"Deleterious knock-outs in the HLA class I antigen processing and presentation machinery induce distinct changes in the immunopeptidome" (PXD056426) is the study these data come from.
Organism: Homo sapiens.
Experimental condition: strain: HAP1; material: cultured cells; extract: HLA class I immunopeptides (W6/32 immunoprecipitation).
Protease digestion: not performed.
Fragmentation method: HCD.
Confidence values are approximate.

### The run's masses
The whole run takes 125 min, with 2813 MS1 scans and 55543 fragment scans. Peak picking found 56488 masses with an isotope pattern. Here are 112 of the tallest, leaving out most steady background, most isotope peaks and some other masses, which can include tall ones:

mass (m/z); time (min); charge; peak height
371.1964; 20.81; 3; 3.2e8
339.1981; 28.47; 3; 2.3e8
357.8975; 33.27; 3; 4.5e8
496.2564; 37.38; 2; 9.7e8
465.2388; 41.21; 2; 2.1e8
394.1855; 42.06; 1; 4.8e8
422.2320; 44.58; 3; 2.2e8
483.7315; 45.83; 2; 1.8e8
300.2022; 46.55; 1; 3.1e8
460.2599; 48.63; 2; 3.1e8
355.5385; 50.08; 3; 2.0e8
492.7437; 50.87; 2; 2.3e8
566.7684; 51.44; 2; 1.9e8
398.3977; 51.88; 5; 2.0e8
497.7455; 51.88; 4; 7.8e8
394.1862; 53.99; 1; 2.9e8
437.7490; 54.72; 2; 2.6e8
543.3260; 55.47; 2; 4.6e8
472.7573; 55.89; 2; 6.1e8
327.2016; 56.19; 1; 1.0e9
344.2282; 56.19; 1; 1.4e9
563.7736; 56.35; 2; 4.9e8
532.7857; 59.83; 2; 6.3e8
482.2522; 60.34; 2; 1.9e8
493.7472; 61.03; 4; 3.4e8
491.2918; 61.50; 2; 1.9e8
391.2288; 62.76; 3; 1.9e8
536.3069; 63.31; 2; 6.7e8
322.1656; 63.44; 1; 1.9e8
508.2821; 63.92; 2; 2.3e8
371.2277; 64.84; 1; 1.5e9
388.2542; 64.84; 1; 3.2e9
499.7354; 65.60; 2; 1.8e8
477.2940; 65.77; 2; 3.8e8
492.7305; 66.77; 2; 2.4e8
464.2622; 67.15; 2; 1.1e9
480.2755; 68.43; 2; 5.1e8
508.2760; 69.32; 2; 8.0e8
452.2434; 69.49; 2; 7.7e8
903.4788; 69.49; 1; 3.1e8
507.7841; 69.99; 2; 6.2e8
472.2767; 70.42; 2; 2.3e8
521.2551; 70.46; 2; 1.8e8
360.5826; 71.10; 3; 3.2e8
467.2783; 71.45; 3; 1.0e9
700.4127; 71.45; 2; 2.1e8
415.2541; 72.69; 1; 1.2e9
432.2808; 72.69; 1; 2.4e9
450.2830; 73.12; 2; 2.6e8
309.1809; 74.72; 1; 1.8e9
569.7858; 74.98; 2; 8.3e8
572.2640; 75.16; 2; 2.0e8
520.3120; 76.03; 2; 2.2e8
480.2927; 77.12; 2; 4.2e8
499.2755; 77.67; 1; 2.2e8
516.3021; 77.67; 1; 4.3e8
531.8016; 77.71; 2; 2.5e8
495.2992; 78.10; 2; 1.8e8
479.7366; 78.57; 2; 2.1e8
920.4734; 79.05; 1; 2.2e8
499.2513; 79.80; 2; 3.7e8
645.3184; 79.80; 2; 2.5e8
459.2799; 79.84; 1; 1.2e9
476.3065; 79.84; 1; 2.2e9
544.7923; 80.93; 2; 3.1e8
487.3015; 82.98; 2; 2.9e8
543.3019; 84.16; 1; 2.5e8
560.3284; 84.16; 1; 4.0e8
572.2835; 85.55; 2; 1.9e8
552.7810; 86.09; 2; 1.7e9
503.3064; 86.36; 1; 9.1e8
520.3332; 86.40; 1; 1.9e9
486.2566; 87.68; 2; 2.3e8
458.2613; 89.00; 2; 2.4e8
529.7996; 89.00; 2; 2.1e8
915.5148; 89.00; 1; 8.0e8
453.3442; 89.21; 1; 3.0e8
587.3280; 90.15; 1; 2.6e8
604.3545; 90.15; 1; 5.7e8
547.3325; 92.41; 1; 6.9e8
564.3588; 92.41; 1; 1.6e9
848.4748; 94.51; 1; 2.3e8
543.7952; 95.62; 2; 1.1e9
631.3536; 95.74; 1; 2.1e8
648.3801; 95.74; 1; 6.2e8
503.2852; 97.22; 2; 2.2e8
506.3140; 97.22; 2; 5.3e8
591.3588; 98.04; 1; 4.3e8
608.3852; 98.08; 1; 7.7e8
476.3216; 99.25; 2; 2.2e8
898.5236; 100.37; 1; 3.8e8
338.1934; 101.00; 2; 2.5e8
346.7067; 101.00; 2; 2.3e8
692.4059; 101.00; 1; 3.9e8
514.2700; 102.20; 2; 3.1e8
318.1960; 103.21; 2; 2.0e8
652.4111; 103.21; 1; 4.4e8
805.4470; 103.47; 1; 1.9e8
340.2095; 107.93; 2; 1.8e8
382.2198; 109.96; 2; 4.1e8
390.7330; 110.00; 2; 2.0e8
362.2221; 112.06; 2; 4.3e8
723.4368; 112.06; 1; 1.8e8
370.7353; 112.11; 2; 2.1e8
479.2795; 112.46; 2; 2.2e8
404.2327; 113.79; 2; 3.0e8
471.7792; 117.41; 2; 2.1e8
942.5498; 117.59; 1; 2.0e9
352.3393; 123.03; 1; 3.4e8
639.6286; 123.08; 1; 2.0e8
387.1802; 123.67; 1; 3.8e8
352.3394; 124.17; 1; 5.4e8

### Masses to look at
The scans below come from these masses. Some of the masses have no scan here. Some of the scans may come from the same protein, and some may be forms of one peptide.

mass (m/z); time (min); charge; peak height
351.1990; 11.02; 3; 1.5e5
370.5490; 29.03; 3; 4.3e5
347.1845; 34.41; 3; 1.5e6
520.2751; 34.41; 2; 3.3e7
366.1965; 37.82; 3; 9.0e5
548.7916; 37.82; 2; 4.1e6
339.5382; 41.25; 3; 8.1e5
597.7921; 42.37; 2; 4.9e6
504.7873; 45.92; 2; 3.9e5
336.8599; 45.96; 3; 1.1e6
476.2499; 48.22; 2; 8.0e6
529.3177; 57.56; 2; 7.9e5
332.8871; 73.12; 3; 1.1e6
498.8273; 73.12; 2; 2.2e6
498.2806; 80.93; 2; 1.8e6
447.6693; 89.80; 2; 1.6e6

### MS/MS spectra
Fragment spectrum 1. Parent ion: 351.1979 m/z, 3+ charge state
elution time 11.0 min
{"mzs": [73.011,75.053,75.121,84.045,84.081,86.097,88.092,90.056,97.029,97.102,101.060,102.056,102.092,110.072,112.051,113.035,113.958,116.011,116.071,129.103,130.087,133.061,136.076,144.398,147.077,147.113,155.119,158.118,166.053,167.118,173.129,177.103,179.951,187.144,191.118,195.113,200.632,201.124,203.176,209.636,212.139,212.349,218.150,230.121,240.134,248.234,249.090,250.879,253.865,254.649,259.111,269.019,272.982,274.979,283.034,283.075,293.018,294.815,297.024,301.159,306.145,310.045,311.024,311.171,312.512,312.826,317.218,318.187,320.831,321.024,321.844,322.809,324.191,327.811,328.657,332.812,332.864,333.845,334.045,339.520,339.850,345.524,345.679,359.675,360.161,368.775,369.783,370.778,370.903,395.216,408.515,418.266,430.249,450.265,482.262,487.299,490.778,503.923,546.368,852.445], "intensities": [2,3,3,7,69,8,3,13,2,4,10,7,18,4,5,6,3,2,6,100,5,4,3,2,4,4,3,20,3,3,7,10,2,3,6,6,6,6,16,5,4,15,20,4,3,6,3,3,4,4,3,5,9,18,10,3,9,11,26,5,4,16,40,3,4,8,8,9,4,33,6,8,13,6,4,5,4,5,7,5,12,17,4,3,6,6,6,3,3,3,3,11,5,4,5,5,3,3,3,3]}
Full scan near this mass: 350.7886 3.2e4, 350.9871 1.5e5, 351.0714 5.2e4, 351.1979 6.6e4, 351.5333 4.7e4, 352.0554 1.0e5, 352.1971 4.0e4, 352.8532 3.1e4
Peak labels: 90.06 -> y1, 218.15 -> y2, 317.22 -> y3, 418.27 -> y4, 209.64 -> y4(2+), 546.37 -> y5, 201.12 -> y2-NH3, 200.63 -> y4-H2O(2+), 212.14 -> b2-CH4SO, 259.11 -> b2-NH3, 360.16 -> b3-NH3, 359.68 -> b6-NH3(2+), 345.52 -> precursor-NH3(3+), 84.05 -> E-H2O immonium, 84.08 -> K-NH3 immonium, 102.06 -> E immonium
Proposed sequence: KM[Oxidation]TEKTVKA - 90%
Protein: Securin (PTTG1, O95997) (or a close relative)

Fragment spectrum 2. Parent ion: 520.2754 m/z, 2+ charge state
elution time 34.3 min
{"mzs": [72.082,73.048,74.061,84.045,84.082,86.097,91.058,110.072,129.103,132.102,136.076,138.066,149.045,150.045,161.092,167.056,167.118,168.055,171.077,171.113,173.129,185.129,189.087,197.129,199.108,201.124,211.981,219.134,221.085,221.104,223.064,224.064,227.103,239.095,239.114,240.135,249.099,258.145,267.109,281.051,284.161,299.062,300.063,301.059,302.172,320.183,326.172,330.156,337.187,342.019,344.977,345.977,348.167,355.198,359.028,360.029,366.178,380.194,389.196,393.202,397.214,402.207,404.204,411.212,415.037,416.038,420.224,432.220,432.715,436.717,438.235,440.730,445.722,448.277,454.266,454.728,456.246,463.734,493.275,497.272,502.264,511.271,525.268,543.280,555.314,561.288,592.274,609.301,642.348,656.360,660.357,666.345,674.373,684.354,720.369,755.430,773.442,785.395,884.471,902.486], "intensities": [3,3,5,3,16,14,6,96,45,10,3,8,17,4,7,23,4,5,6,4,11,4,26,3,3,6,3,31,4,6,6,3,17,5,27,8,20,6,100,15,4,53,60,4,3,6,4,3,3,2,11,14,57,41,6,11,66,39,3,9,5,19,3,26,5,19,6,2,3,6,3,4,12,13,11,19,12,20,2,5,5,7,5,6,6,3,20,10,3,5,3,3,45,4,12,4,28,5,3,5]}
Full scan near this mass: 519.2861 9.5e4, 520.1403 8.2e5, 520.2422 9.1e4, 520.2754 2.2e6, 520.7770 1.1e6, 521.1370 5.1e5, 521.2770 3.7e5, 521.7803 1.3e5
Peak labels: 132.10 -> y1, 219.13 -> y2, 320.18 -> y3, 448.28 -> y4, 674.37 -> y6, 773.44 -> y7, 902.49 -> y8, 267.11 -> b2, 366.18 -> b3, 592.27 -> b5, 720.37 -> b6, 411.21 -> b7(2+), 454.73 -> b8(2+), 201.12 -> y2-H2O, 302.17 -> y3-H2O, 656.36 -> y6-H2O, 755.43 -> y7-H2O, 884.47 -> y8-H2O, 249.10 -> b2-H2O, 348.17 -> b3-H2O, 402.21 -> b7-H2O(2+), 445.72 -> b8-H2O(2+), 239.11 -> a2, 511.27 -> precursor-H2O(2+), 161.09 -> internal TS-CO, 171.08 -> internal TS-H2O, 189.09 -> internal TS, 197.13 -> internal VP, 199.11 -> internal PE-CO, 227.10 -> internal PE, 240.14 -> internal EK-H2O, 258.15 -> internal EK, 326.17 -> internal EVP, 337.19 -> internal PEK-H2O, 355.20 -> internal PEK, 454.27 -> internal VPEK, 456.25 -> internal PEKT, 543.28 -> internal PEKTS, 72.08 -> V immonium, 74.06 -> T immonium, 84.05 -> E-H2O immonium, 84.08 -> K-NH3 immonium, 86.10 -> L/I immonium, 110.07 -> H immonium
Proposed sequence: HEVPEKTSI - 99%
Protein: Centrosomal protein of 78 kDa (CEP78, Q5JTW2)

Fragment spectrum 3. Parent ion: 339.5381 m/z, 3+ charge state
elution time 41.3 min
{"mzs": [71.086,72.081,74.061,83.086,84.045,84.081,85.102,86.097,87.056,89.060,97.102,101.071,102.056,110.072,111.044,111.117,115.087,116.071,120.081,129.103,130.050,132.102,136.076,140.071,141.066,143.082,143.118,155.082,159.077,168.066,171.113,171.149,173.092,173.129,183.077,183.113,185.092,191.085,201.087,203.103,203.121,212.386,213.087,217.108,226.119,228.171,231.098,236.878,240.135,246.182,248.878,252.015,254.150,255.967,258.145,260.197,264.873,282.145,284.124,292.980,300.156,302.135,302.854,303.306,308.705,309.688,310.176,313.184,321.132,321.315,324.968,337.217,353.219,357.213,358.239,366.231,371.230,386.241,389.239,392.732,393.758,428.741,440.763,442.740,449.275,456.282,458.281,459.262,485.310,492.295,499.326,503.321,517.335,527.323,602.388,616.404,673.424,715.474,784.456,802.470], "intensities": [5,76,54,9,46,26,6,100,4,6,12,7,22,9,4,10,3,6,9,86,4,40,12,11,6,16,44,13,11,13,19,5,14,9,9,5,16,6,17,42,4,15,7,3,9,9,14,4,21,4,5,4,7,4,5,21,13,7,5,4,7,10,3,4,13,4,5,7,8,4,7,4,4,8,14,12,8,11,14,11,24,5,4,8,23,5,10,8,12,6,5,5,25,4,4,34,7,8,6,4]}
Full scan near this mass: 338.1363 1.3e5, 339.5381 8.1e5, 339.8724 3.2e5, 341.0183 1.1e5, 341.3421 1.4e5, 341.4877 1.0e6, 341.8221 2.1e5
Peak labels: 132.10 -> y1, 260.20 -> y2, 389.24 -> y3, 517.34 -> y4, 616.40 -> y5, 308.71 -> y5(2+), 715.47 -> y6, 358.24 -> y6(2+), 393.76 -> y7(2+), 458.28 -> y8(2+), 231.10 -> b2, 302.14 -> b3, 371.23 -> y3-H2O, 499.33 -> y4-H2O, 449.28 -> y8-H2O(2+), 213.09 -> b2-H2O, 284.12 -> b3-H2O, 74.06 -> a1, 203.10 -> a2, 143.12 -> internal AV-CO, 171.11 -> internal AV, 173.09 -> internal EA-CO, 183.08 -> internal EA-H2O, 201.09 -> internal EA, 228.17 -> internal VK, 240.14 -> internal KE-H2O, 258.15 -> internal KE, 282.15 -> internal EAV-H2O, 300.16 -> internal EAV, 357.21 -> internal VKE, 386.24 -> internal KEK, 456.28 -> internal VVKE, 485.31 -> internal VKEK, 72.08 -> V immonium, 84.05 -> E-H2O immonium, 84.08 -> K-NH3 immonium, 86.10 -> L/I immonium, 102.06 -> E immonium
Proposed sequence: TEAVVKEKL - 99%
Protein: Spectrin beta chain, non-erythrocytic 1 (SPTBN1, Q01082)

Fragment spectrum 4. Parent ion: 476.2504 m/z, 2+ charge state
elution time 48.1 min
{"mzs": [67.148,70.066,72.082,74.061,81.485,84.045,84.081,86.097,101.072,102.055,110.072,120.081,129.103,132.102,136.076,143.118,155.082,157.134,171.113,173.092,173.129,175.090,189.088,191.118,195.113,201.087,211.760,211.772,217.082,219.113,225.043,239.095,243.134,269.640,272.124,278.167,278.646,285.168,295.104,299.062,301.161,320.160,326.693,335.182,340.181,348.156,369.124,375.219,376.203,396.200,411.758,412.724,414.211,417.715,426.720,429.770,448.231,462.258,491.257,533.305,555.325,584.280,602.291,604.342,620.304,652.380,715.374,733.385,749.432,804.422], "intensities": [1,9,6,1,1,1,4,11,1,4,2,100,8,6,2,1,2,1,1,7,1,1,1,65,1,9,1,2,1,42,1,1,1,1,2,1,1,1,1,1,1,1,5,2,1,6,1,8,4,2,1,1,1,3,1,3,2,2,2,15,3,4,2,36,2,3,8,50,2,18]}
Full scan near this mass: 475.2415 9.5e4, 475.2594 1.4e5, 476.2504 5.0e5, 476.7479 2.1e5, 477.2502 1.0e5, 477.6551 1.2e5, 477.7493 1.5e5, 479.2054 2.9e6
Peak labels: 132.10 -> y1, 533.31 -> y5, 604.34 -> y6, 733.39 -> y7, 804.42 -> y8, 219.11 -> b2, 348.16 -> b3, 715.37 -> y7-H2O, 191.12 -> a2, 320.16 -> a3, 173.09 -> internal AE-CO, 189.09 -> internal ST, 201.09 -> internal AE, 272.12 -> internal AEA, 285.17 -> internal AGR, 301.16 -> internal GRS, 414.21 -> internal EAGR, 74.06 -> T immonium, 84.05 -> E-H2O immonium, 86.10 -> L/I immonium, 102.06 -> E immonium, 120.08 -> F immonium
Proposed sequence: FAEAGRSTL - 95%
Protein: ATP-dependent DNA helicase PIF1 (PIF1, Q9H611)

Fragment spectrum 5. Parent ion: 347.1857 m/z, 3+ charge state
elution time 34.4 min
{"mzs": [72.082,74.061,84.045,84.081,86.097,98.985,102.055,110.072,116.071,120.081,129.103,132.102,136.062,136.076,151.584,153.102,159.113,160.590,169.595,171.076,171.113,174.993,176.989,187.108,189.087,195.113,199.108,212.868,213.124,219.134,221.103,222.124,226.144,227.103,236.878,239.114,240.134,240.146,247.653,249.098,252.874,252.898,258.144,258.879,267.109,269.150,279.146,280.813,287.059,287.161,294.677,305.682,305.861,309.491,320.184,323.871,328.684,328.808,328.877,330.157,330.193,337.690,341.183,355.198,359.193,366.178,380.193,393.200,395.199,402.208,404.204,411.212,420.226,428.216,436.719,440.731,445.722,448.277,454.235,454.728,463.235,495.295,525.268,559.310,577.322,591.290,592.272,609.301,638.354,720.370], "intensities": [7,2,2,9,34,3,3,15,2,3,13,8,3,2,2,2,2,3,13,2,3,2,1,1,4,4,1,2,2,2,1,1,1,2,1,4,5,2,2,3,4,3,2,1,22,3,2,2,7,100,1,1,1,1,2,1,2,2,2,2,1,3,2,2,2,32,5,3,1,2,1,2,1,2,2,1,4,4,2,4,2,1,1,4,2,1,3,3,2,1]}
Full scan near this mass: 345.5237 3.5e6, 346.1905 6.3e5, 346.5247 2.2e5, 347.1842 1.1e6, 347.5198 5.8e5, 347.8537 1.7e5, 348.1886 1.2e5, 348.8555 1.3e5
Same neutral mass as scan 2, at another charge and at about the same time. Recurring here: scan 2's b5, b6, b7(2+), b8(2+), y1, y2, y3 and y4.
Peak labels: 132.10 -> y1, 219.13 -> y2, 320.18 -> y3, 448.28 -> y4, 577.32 -> y5, 337.69 -> y6(2+), 267.11 -> b2, 366.18 -> b3, 463.24 -> b4, 592.27 -> b5, 720.37 -> b6, 411.21 -> b7(2+), 454.73 -> b8(2+), 559.31 -> y5-H2O, 328.68 -> y6-H2O(2+), 249.10 -> b2-H2O, 402.21 -> b7-H2O(2+), 445.72 -> b8-H2O(2+), 239.11 -> a2, 341.18 -> precursor-H2O(3+), 355.20 -> internal PEK, 359.19 -> internal EKT, 72.08 -> V immonium, 74.06 -> T immonium, 84.05 -> E-H2O immonium, 84.08 -> K-NH3 immonium, 86.10 -> L/I immonium, 102.06 -> E immonium, 110.07 -> H immonium
Proposed sequence: HEVPEKTSI - 99%
Protein: Centrosomal protein of 78 kDa (CEP78, Q5JTW2)

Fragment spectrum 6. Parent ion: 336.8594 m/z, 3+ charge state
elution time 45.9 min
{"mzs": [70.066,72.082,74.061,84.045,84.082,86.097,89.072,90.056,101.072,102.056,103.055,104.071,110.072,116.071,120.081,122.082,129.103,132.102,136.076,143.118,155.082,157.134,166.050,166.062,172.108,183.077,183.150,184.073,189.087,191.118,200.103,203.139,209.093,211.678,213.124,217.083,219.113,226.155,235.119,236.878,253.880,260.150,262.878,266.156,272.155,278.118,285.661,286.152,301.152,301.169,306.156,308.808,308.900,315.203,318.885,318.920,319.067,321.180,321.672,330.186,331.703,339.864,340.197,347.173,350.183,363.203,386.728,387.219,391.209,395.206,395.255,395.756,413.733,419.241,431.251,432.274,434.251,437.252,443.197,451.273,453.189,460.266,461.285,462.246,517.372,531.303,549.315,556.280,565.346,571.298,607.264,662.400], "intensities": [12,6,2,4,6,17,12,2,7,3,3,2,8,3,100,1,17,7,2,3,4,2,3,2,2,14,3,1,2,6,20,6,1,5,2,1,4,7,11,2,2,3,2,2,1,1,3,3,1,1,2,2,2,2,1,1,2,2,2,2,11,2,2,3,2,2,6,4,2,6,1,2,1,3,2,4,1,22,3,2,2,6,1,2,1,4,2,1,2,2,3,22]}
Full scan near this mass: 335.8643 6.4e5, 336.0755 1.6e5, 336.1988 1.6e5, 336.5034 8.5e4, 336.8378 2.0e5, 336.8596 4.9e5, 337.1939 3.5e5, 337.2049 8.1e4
Peak labels: 132.10 -> y1, 203.14 -> y2, 340.20 -> y3, 437.25 -> y4, 565.35 -> y5, 662.40 -> y6, 331.70 -> y6(2+), 431.25 -> y8(2+), 219.11 -> b2, 347.17 -> b3, 419.24 -> y4-H2O, 387.22 -> y7-NH3(2+), 395.21 -> b7-NH3(2+), 191.12 -> a2, 172.11 -> internal AQ-CO, 200.10 -> internal AQ, 226.16 -> internal PK, 235.12 -> internal PH, 306.16 -> internal PHA, 434.25 -> internal KPHA, 460.27 -> internal PKPH, 531.30 -> internal PKPHA, 70.07 -> P immonium, 84.05 -> Q-NH3 immonium, 84.08 -> K-NH3 immonium, 86.10 -> L/I immonium, 101.07 -> Q immonium, 110.07 -> H immonium, 120.08 -> F immonium
Proposed sequence: FAQPKPHAL - 99%
Protein: Glutamate-rich protein 5 (ERICH5, Q6P6B1)

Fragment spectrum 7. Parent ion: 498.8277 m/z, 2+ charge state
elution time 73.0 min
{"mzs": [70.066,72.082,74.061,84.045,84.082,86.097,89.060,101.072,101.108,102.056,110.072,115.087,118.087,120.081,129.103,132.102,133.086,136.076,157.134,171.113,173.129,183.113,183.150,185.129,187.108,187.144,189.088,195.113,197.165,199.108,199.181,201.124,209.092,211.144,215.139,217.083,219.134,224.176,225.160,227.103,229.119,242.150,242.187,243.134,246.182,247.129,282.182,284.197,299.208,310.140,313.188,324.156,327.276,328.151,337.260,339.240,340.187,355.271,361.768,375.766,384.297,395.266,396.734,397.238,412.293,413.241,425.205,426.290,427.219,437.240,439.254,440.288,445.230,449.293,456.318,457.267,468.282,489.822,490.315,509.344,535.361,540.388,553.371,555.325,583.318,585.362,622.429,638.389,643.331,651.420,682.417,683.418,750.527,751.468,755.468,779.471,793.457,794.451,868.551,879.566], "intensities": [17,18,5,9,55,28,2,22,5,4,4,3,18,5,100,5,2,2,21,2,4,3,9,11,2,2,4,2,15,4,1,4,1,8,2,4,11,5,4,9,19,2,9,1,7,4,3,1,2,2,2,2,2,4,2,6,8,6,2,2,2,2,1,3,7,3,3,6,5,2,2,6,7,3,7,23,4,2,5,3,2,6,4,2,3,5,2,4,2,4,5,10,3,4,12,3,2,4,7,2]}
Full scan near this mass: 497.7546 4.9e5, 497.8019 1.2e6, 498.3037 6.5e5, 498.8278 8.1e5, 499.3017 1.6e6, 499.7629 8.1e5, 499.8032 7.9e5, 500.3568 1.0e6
Peak labels: 118.09 -> y1, 247.13 -> y2, 457.27 -> y4, 585.36 -> y5, 755.47 -> y7, 868.55 -> y8, 242.19 -> b2, 299.21 -> b3, 412.29 -> b4, 540.39 -> b5, 750.53 -> b7, 375.77 -> b7(2+), 879.57 -> b8, 440.29 -> b8(2+), 229.12 -> y2-H2O, 439.25 -> y4-H2O, 224.18 -> b2-H2O, 225.16 -> b2-NH3, 282.18 -> b3-NH3, 395.27 -> b4-NH3, 101.11 -> a1, 384.30 -> a4, 489.82 -> precursor-H2O(2+), 490.32 -> precursor-NH3(2+), 284.20 -> internal LGL, 339.24 -> internal LKP, 340.19 -> internal PLE, 468.28 -> internal KPLE, 70.07 -> P immonium, 72.08 -> V immonium, 84.05 -> E-H2O immonium, 84.08 -> K-NH3 immonium, 86.10 -> L/I immonium, 102.06 -> E immonium
Proposed sequence: KLGLKPLEV - 99%
Protein: U4/U6.U5 tri-snRNP-associated protein 1 (SART1, O43290)

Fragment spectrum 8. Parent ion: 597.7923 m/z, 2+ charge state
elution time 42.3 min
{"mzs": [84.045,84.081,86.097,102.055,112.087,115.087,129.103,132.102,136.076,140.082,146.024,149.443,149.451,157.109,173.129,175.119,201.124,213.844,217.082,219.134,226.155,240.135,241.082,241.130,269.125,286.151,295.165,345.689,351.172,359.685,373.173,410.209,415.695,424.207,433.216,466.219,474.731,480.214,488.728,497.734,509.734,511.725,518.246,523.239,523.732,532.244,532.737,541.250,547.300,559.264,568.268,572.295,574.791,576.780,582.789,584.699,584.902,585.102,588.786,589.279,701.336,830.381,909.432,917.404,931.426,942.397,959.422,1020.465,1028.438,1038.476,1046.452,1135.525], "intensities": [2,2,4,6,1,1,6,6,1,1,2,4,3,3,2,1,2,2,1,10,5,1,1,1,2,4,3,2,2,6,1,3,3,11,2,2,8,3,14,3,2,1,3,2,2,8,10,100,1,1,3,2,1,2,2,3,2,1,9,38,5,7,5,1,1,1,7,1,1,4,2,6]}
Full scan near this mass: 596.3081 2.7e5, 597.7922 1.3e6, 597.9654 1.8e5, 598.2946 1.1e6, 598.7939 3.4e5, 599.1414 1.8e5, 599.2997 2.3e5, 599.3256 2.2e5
Peak labels: no ion series assigned
Proposed sequence: no peptide assigned

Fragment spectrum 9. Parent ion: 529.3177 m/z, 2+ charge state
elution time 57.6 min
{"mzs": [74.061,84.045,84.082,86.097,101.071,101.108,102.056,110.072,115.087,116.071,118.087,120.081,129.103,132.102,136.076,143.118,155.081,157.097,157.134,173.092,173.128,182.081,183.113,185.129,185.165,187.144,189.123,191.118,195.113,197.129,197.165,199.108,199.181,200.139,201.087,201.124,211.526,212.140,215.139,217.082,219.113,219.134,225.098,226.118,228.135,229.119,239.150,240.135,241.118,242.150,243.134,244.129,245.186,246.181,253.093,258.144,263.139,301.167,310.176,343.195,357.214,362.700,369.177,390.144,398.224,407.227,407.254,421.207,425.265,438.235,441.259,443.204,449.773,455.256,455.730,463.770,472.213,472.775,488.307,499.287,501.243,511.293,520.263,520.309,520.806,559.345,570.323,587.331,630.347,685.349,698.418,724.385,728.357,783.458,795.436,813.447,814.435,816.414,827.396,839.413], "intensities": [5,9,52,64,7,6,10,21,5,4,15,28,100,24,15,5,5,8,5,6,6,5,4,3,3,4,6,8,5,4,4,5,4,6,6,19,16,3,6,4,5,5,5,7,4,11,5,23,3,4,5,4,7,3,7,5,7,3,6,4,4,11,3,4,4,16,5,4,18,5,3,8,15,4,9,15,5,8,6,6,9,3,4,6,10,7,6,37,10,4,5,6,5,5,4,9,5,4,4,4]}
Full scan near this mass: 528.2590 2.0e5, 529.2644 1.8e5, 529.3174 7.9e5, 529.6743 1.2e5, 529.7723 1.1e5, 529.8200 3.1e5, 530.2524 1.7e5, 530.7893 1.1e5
Peak labels: 132.10 -> y1, 245.19 -> y2, 488.31 -> y4, 559.35 -> y5, 258.14 -> b2, 499.29 -> b4, 570.32 -> b5, 698.42 -> b6, 813.45 -> b7, 407.23 -> b7(2+), 463.77 -> b8(2+), 783.46 -> y7-NH3, 240.14 -> b2-H2O, 241.12 -> b2-NH3, 369.18 -> b3-NH3, 795.44 -> b7-H2O, 398.22 -> b7-H2O(2+), 455.26 -> b8-NH3(2+), 101.11 -> a1, 520.31 -> precursor-H2O(2+), 520.81 -> precursor-NH3(2+), 357.21 -> internal KDL, 84.05 -> E-H2O immonium, 84.08 -> K-NH3 immonium, 86.10 -> L/I immonium, 101.07 -> Q immonium, 102.06 -> E immonium
Proposed sequence: KEQIAKDLL - 99%
Protein: Mesoderm induction early response protein 2 (MIER2, Q8N344)

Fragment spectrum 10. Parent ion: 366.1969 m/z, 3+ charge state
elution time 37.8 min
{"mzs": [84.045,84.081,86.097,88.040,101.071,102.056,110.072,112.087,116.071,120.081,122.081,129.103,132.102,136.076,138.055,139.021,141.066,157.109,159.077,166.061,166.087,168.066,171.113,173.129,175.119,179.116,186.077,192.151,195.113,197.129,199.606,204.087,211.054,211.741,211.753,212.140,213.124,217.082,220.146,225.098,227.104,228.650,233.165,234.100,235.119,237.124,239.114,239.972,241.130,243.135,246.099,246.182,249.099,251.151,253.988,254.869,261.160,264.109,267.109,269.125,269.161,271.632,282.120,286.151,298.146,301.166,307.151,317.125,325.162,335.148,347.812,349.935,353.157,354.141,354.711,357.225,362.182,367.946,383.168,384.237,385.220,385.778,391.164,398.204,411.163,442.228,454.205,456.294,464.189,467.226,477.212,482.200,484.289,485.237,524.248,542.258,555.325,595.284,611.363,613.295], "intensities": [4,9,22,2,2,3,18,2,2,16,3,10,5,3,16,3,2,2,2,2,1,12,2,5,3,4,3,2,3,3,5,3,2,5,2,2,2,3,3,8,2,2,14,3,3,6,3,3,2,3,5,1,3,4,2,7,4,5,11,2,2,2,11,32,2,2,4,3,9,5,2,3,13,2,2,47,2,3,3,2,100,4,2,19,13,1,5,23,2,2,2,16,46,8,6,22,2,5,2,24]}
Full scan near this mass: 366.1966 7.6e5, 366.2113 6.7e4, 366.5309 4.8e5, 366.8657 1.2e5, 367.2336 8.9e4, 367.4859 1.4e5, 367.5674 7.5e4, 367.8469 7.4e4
Peak labels: 132.10 -> y1, 398.20 -> y3, 199.61 -> y3(2+), 485.24 -> y4, 542.26 -> y5, 271.63 -> y5(2+), 613.30 -> y6, 307.15 -> y6(2+), 286.15 -> b2, 385.22 -> b3, 484.29 -> b4, 555.33 -> b5, 243.14 -> y2-H2O, 467.23 -> y4-H2O, 524.25 -> y5-H2O, 595.28 -> y6-H2O, 298.15 -> y6-H2O(2+), 269.13 -> b2-NH3, 269.16 -> b5-H2O(2+), 357.23 -> a3, 456.29 -> a4, 171.11 -> internal VA, 225.10 -> internal SH, 239.11 -> internal HE-CO, 249.10 -> internal HE-H2O, 264.11 -> internal GSH-H2O, 267.11 -> internal HE, 282.12 -> internal GSH, 353.16 -> internal AGSH, 354.14 -> internal SHE, 411.16 -> internal GSHE, 84.05 -> E-H2O immonium, 86.10 -> L/I immonium, 102.06 -> E immonium, 110.07 -> H immonium, 112.09 -> R-NH3 immonium
Proposed sequence: REVVAGSHEL - 99%
Protein: Spectrin beta chain, non-erythrocytic 1 (SPTBN1, Q01082)

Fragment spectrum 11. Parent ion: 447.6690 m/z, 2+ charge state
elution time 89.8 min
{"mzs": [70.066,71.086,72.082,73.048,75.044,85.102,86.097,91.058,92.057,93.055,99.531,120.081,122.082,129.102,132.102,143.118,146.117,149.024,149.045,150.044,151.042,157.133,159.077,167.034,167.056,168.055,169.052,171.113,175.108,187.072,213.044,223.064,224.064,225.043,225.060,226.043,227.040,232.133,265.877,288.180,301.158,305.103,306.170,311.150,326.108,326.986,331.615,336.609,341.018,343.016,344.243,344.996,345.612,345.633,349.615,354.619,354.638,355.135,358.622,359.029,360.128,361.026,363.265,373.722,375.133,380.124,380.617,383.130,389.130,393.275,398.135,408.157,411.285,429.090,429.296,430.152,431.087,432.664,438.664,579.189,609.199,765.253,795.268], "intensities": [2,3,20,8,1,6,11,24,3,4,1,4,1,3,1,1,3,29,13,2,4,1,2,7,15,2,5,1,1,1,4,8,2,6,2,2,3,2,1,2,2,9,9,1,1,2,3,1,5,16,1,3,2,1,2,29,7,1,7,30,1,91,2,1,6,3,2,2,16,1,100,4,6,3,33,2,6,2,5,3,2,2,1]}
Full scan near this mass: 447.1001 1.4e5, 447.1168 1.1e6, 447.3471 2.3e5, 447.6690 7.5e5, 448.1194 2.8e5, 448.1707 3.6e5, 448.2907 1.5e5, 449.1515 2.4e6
Peak labels: no ion series assigned
Proposed sequence: no reliable match

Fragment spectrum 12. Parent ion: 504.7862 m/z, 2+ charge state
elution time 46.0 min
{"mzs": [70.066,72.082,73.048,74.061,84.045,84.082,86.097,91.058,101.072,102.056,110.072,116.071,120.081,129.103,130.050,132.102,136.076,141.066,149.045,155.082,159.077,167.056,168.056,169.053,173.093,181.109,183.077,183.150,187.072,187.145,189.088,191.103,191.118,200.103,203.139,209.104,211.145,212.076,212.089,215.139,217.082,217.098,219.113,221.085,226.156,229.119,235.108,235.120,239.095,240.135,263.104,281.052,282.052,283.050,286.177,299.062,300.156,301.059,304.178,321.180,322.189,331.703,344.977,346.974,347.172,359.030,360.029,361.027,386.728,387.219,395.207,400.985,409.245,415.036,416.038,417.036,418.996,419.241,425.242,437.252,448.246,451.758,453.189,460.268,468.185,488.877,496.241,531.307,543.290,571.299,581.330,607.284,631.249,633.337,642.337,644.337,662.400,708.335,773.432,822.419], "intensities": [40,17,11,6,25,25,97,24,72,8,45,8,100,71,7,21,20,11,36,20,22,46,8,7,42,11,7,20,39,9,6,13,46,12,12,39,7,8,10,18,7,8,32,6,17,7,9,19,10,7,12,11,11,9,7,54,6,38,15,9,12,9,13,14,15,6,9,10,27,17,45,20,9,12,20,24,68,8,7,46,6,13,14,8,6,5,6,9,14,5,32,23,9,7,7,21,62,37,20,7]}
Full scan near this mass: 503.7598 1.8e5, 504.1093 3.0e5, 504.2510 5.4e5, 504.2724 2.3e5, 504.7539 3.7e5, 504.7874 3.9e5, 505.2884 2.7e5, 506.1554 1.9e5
The same neutral mass as scan 6, at another charge and at about the same time. Shared peaks include that scan's b2, b3, y1, y2, y4, y6 and y6(2+).
Peak labels: 132.10 -> y1, 203.14 -> y2, 437.25 -> y4, 662.40 -> y6, 331.70 -> y6(2+), 219.11 -> b2, 347.17 -> b3, 322.19 -> y3-H2O, 419.24 -> y4-H2O, 773.43 -> y7-NH3, 387.22 -> y7-NH3(2+), 395.21 -> b7-NH3(2+), 191.12 -> a2, 460.27 -> internal PKPH, 531.31 -> internal PKPHA, 70.07 -> P immonium, 84.05 -> Q-NH3 immonium, 84.08 -> K-NH3 immonium, 86.10 -> L/I immonium, 101.07 -> Q immonium, 110.07 -> H immonium, 120.08 -> F immonium
Proposed sequence: FAQPKPHAL - 98%
Protein: Glutamate-rich protein 5 (ERICH5, Q6P6B1)

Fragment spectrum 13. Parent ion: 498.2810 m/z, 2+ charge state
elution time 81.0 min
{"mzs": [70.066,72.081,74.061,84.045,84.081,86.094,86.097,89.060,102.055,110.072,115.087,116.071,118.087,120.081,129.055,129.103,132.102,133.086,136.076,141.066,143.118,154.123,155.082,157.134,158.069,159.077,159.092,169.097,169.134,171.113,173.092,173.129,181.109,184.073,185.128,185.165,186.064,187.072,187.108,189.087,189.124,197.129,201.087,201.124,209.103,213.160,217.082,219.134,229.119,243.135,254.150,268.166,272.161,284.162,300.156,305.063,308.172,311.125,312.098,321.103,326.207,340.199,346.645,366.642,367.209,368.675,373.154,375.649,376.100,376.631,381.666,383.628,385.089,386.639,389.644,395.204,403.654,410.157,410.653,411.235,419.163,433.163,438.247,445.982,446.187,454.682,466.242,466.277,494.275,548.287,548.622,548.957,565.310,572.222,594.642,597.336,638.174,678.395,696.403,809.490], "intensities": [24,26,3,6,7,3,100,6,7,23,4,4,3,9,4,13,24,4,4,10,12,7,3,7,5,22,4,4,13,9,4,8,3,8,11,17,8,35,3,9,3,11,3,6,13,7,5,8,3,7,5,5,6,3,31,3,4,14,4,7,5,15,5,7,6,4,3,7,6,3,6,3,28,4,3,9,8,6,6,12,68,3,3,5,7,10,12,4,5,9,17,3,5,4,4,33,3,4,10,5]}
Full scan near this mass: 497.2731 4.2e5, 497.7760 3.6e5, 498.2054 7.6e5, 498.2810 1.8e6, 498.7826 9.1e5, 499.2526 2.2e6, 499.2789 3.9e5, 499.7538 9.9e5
Peak labels: 132.10 -> y1, 340.20 -> y3, 411.24 -> y4, 597.34 -> y6, 696.40 -> y7, 809.49 -> y8, 187.07 -> b2, 300.16 -> b3, 185.13 -> y2-H2O, 678.40 -> y7-H2O, 159.08 -> a2, 272.16 -> a3, 308.17 -> internal VAH, 395.20 -> internal SVAH, 72.08 -> V immonium, 84.05 -> E-H2O immonium, 86.10 -> L/I immonium, 102.06 -> E immonium, 110.07 -> H immonium
Proposed sequence: GELVSVAHAL - 99%
Protein: Protein PBDC1 (PBDC1, Q9BVG4)

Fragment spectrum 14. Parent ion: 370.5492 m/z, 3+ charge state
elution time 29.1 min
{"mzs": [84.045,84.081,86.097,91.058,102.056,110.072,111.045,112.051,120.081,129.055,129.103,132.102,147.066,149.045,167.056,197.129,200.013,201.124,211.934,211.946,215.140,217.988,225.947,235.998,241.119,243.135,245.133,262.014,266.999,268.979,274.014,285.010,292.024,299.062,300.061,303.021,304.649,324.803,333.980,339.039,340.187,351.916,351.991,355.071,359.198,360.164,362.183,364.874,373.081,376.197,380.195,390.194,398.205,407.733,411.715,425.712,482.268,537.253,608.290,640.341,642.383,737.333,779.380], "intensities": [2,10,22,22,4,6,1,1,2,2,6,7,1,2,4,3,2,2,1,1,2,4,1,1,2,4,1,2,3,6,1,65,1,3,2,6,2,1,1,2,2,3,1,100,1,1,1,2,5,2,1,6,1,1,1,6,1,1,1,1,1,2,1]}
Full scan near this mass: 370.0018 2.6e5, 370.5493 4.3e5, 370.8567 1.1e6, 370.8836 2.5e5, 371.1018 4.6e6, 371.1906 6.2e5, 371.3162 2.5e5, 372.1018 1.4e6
Peak labels: 132.10 -> y1, 398.21 -> y3, 640.34 -> y5, 243.14 -> y2-H2O, 380.20 -> y3-H2O, 482.27 -> y8-H2O(2+), 241.12 -> b2-NH3, 340.19 -> b3-NH3, 364.87 -> precursor-NH3(3+), 84.05 -> E-H2O immonium, 84.08 -> K-NH3 immonium, 86.10 -> L/I immonium, 102.06 -> E immonium, 110.07 -> H immonium
Proposed sequence: KEVLNKHEL - 90%
Protein: Sorting nexin-29 (SNX29, Q8TEQ0)

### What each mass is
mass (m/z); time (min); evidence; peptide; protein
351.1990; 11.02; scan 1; KM[Oxidation]TEKTVKA; PTTG1 (or a close relative)
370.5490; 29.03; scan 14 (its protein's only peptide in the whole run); KEVLNKHEL; SNX29 (rests on one peptide)
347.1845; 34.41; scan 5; HEVPEKTSI; CEP78
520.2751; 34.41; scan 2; HEVPEKTSI; CEP78
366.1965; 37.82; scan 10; REVVAGSHEL; SPTBN1
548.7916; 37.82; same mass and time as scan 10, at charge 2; REVVAGSHEL; SPTBN1
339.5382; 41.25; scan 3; TEAVVKEKL; SPTBN1
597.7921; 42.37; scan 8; unlabelled; -
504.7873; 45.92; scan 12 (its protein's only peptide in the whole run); FAQPKPHAL; ERICH5 (rests on one peptide)
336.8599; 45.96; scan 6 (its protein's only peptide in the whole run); FAQPKPHAL; ERICH5 (rests on one peptide)
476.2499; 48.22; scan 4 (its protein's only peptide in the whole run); FAEAGRSTL; PIF1 (rests on one peptide)
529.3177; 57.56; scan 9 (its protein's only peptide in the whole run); KEQIAKDLL; MIER2 (rests on one peptide)
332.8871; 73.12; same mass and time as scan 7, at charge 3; KLGLKPLEV; SART1
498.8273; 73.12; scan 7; KLGLKPLEV; SART1
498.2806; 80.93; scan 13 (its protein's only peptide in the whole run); GELVSVAHAL; PBDC1 (rests on one peptide)
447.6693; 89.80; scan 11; unlabelled; -

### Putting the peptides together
- Scans 3 and 10: 2 peptides of Spectrin beta chain, non-erythrocytic 1 (SPTBN1, Q01082). These scans cover residues 1347-1355 and 1717-1726 of its 2364 residues.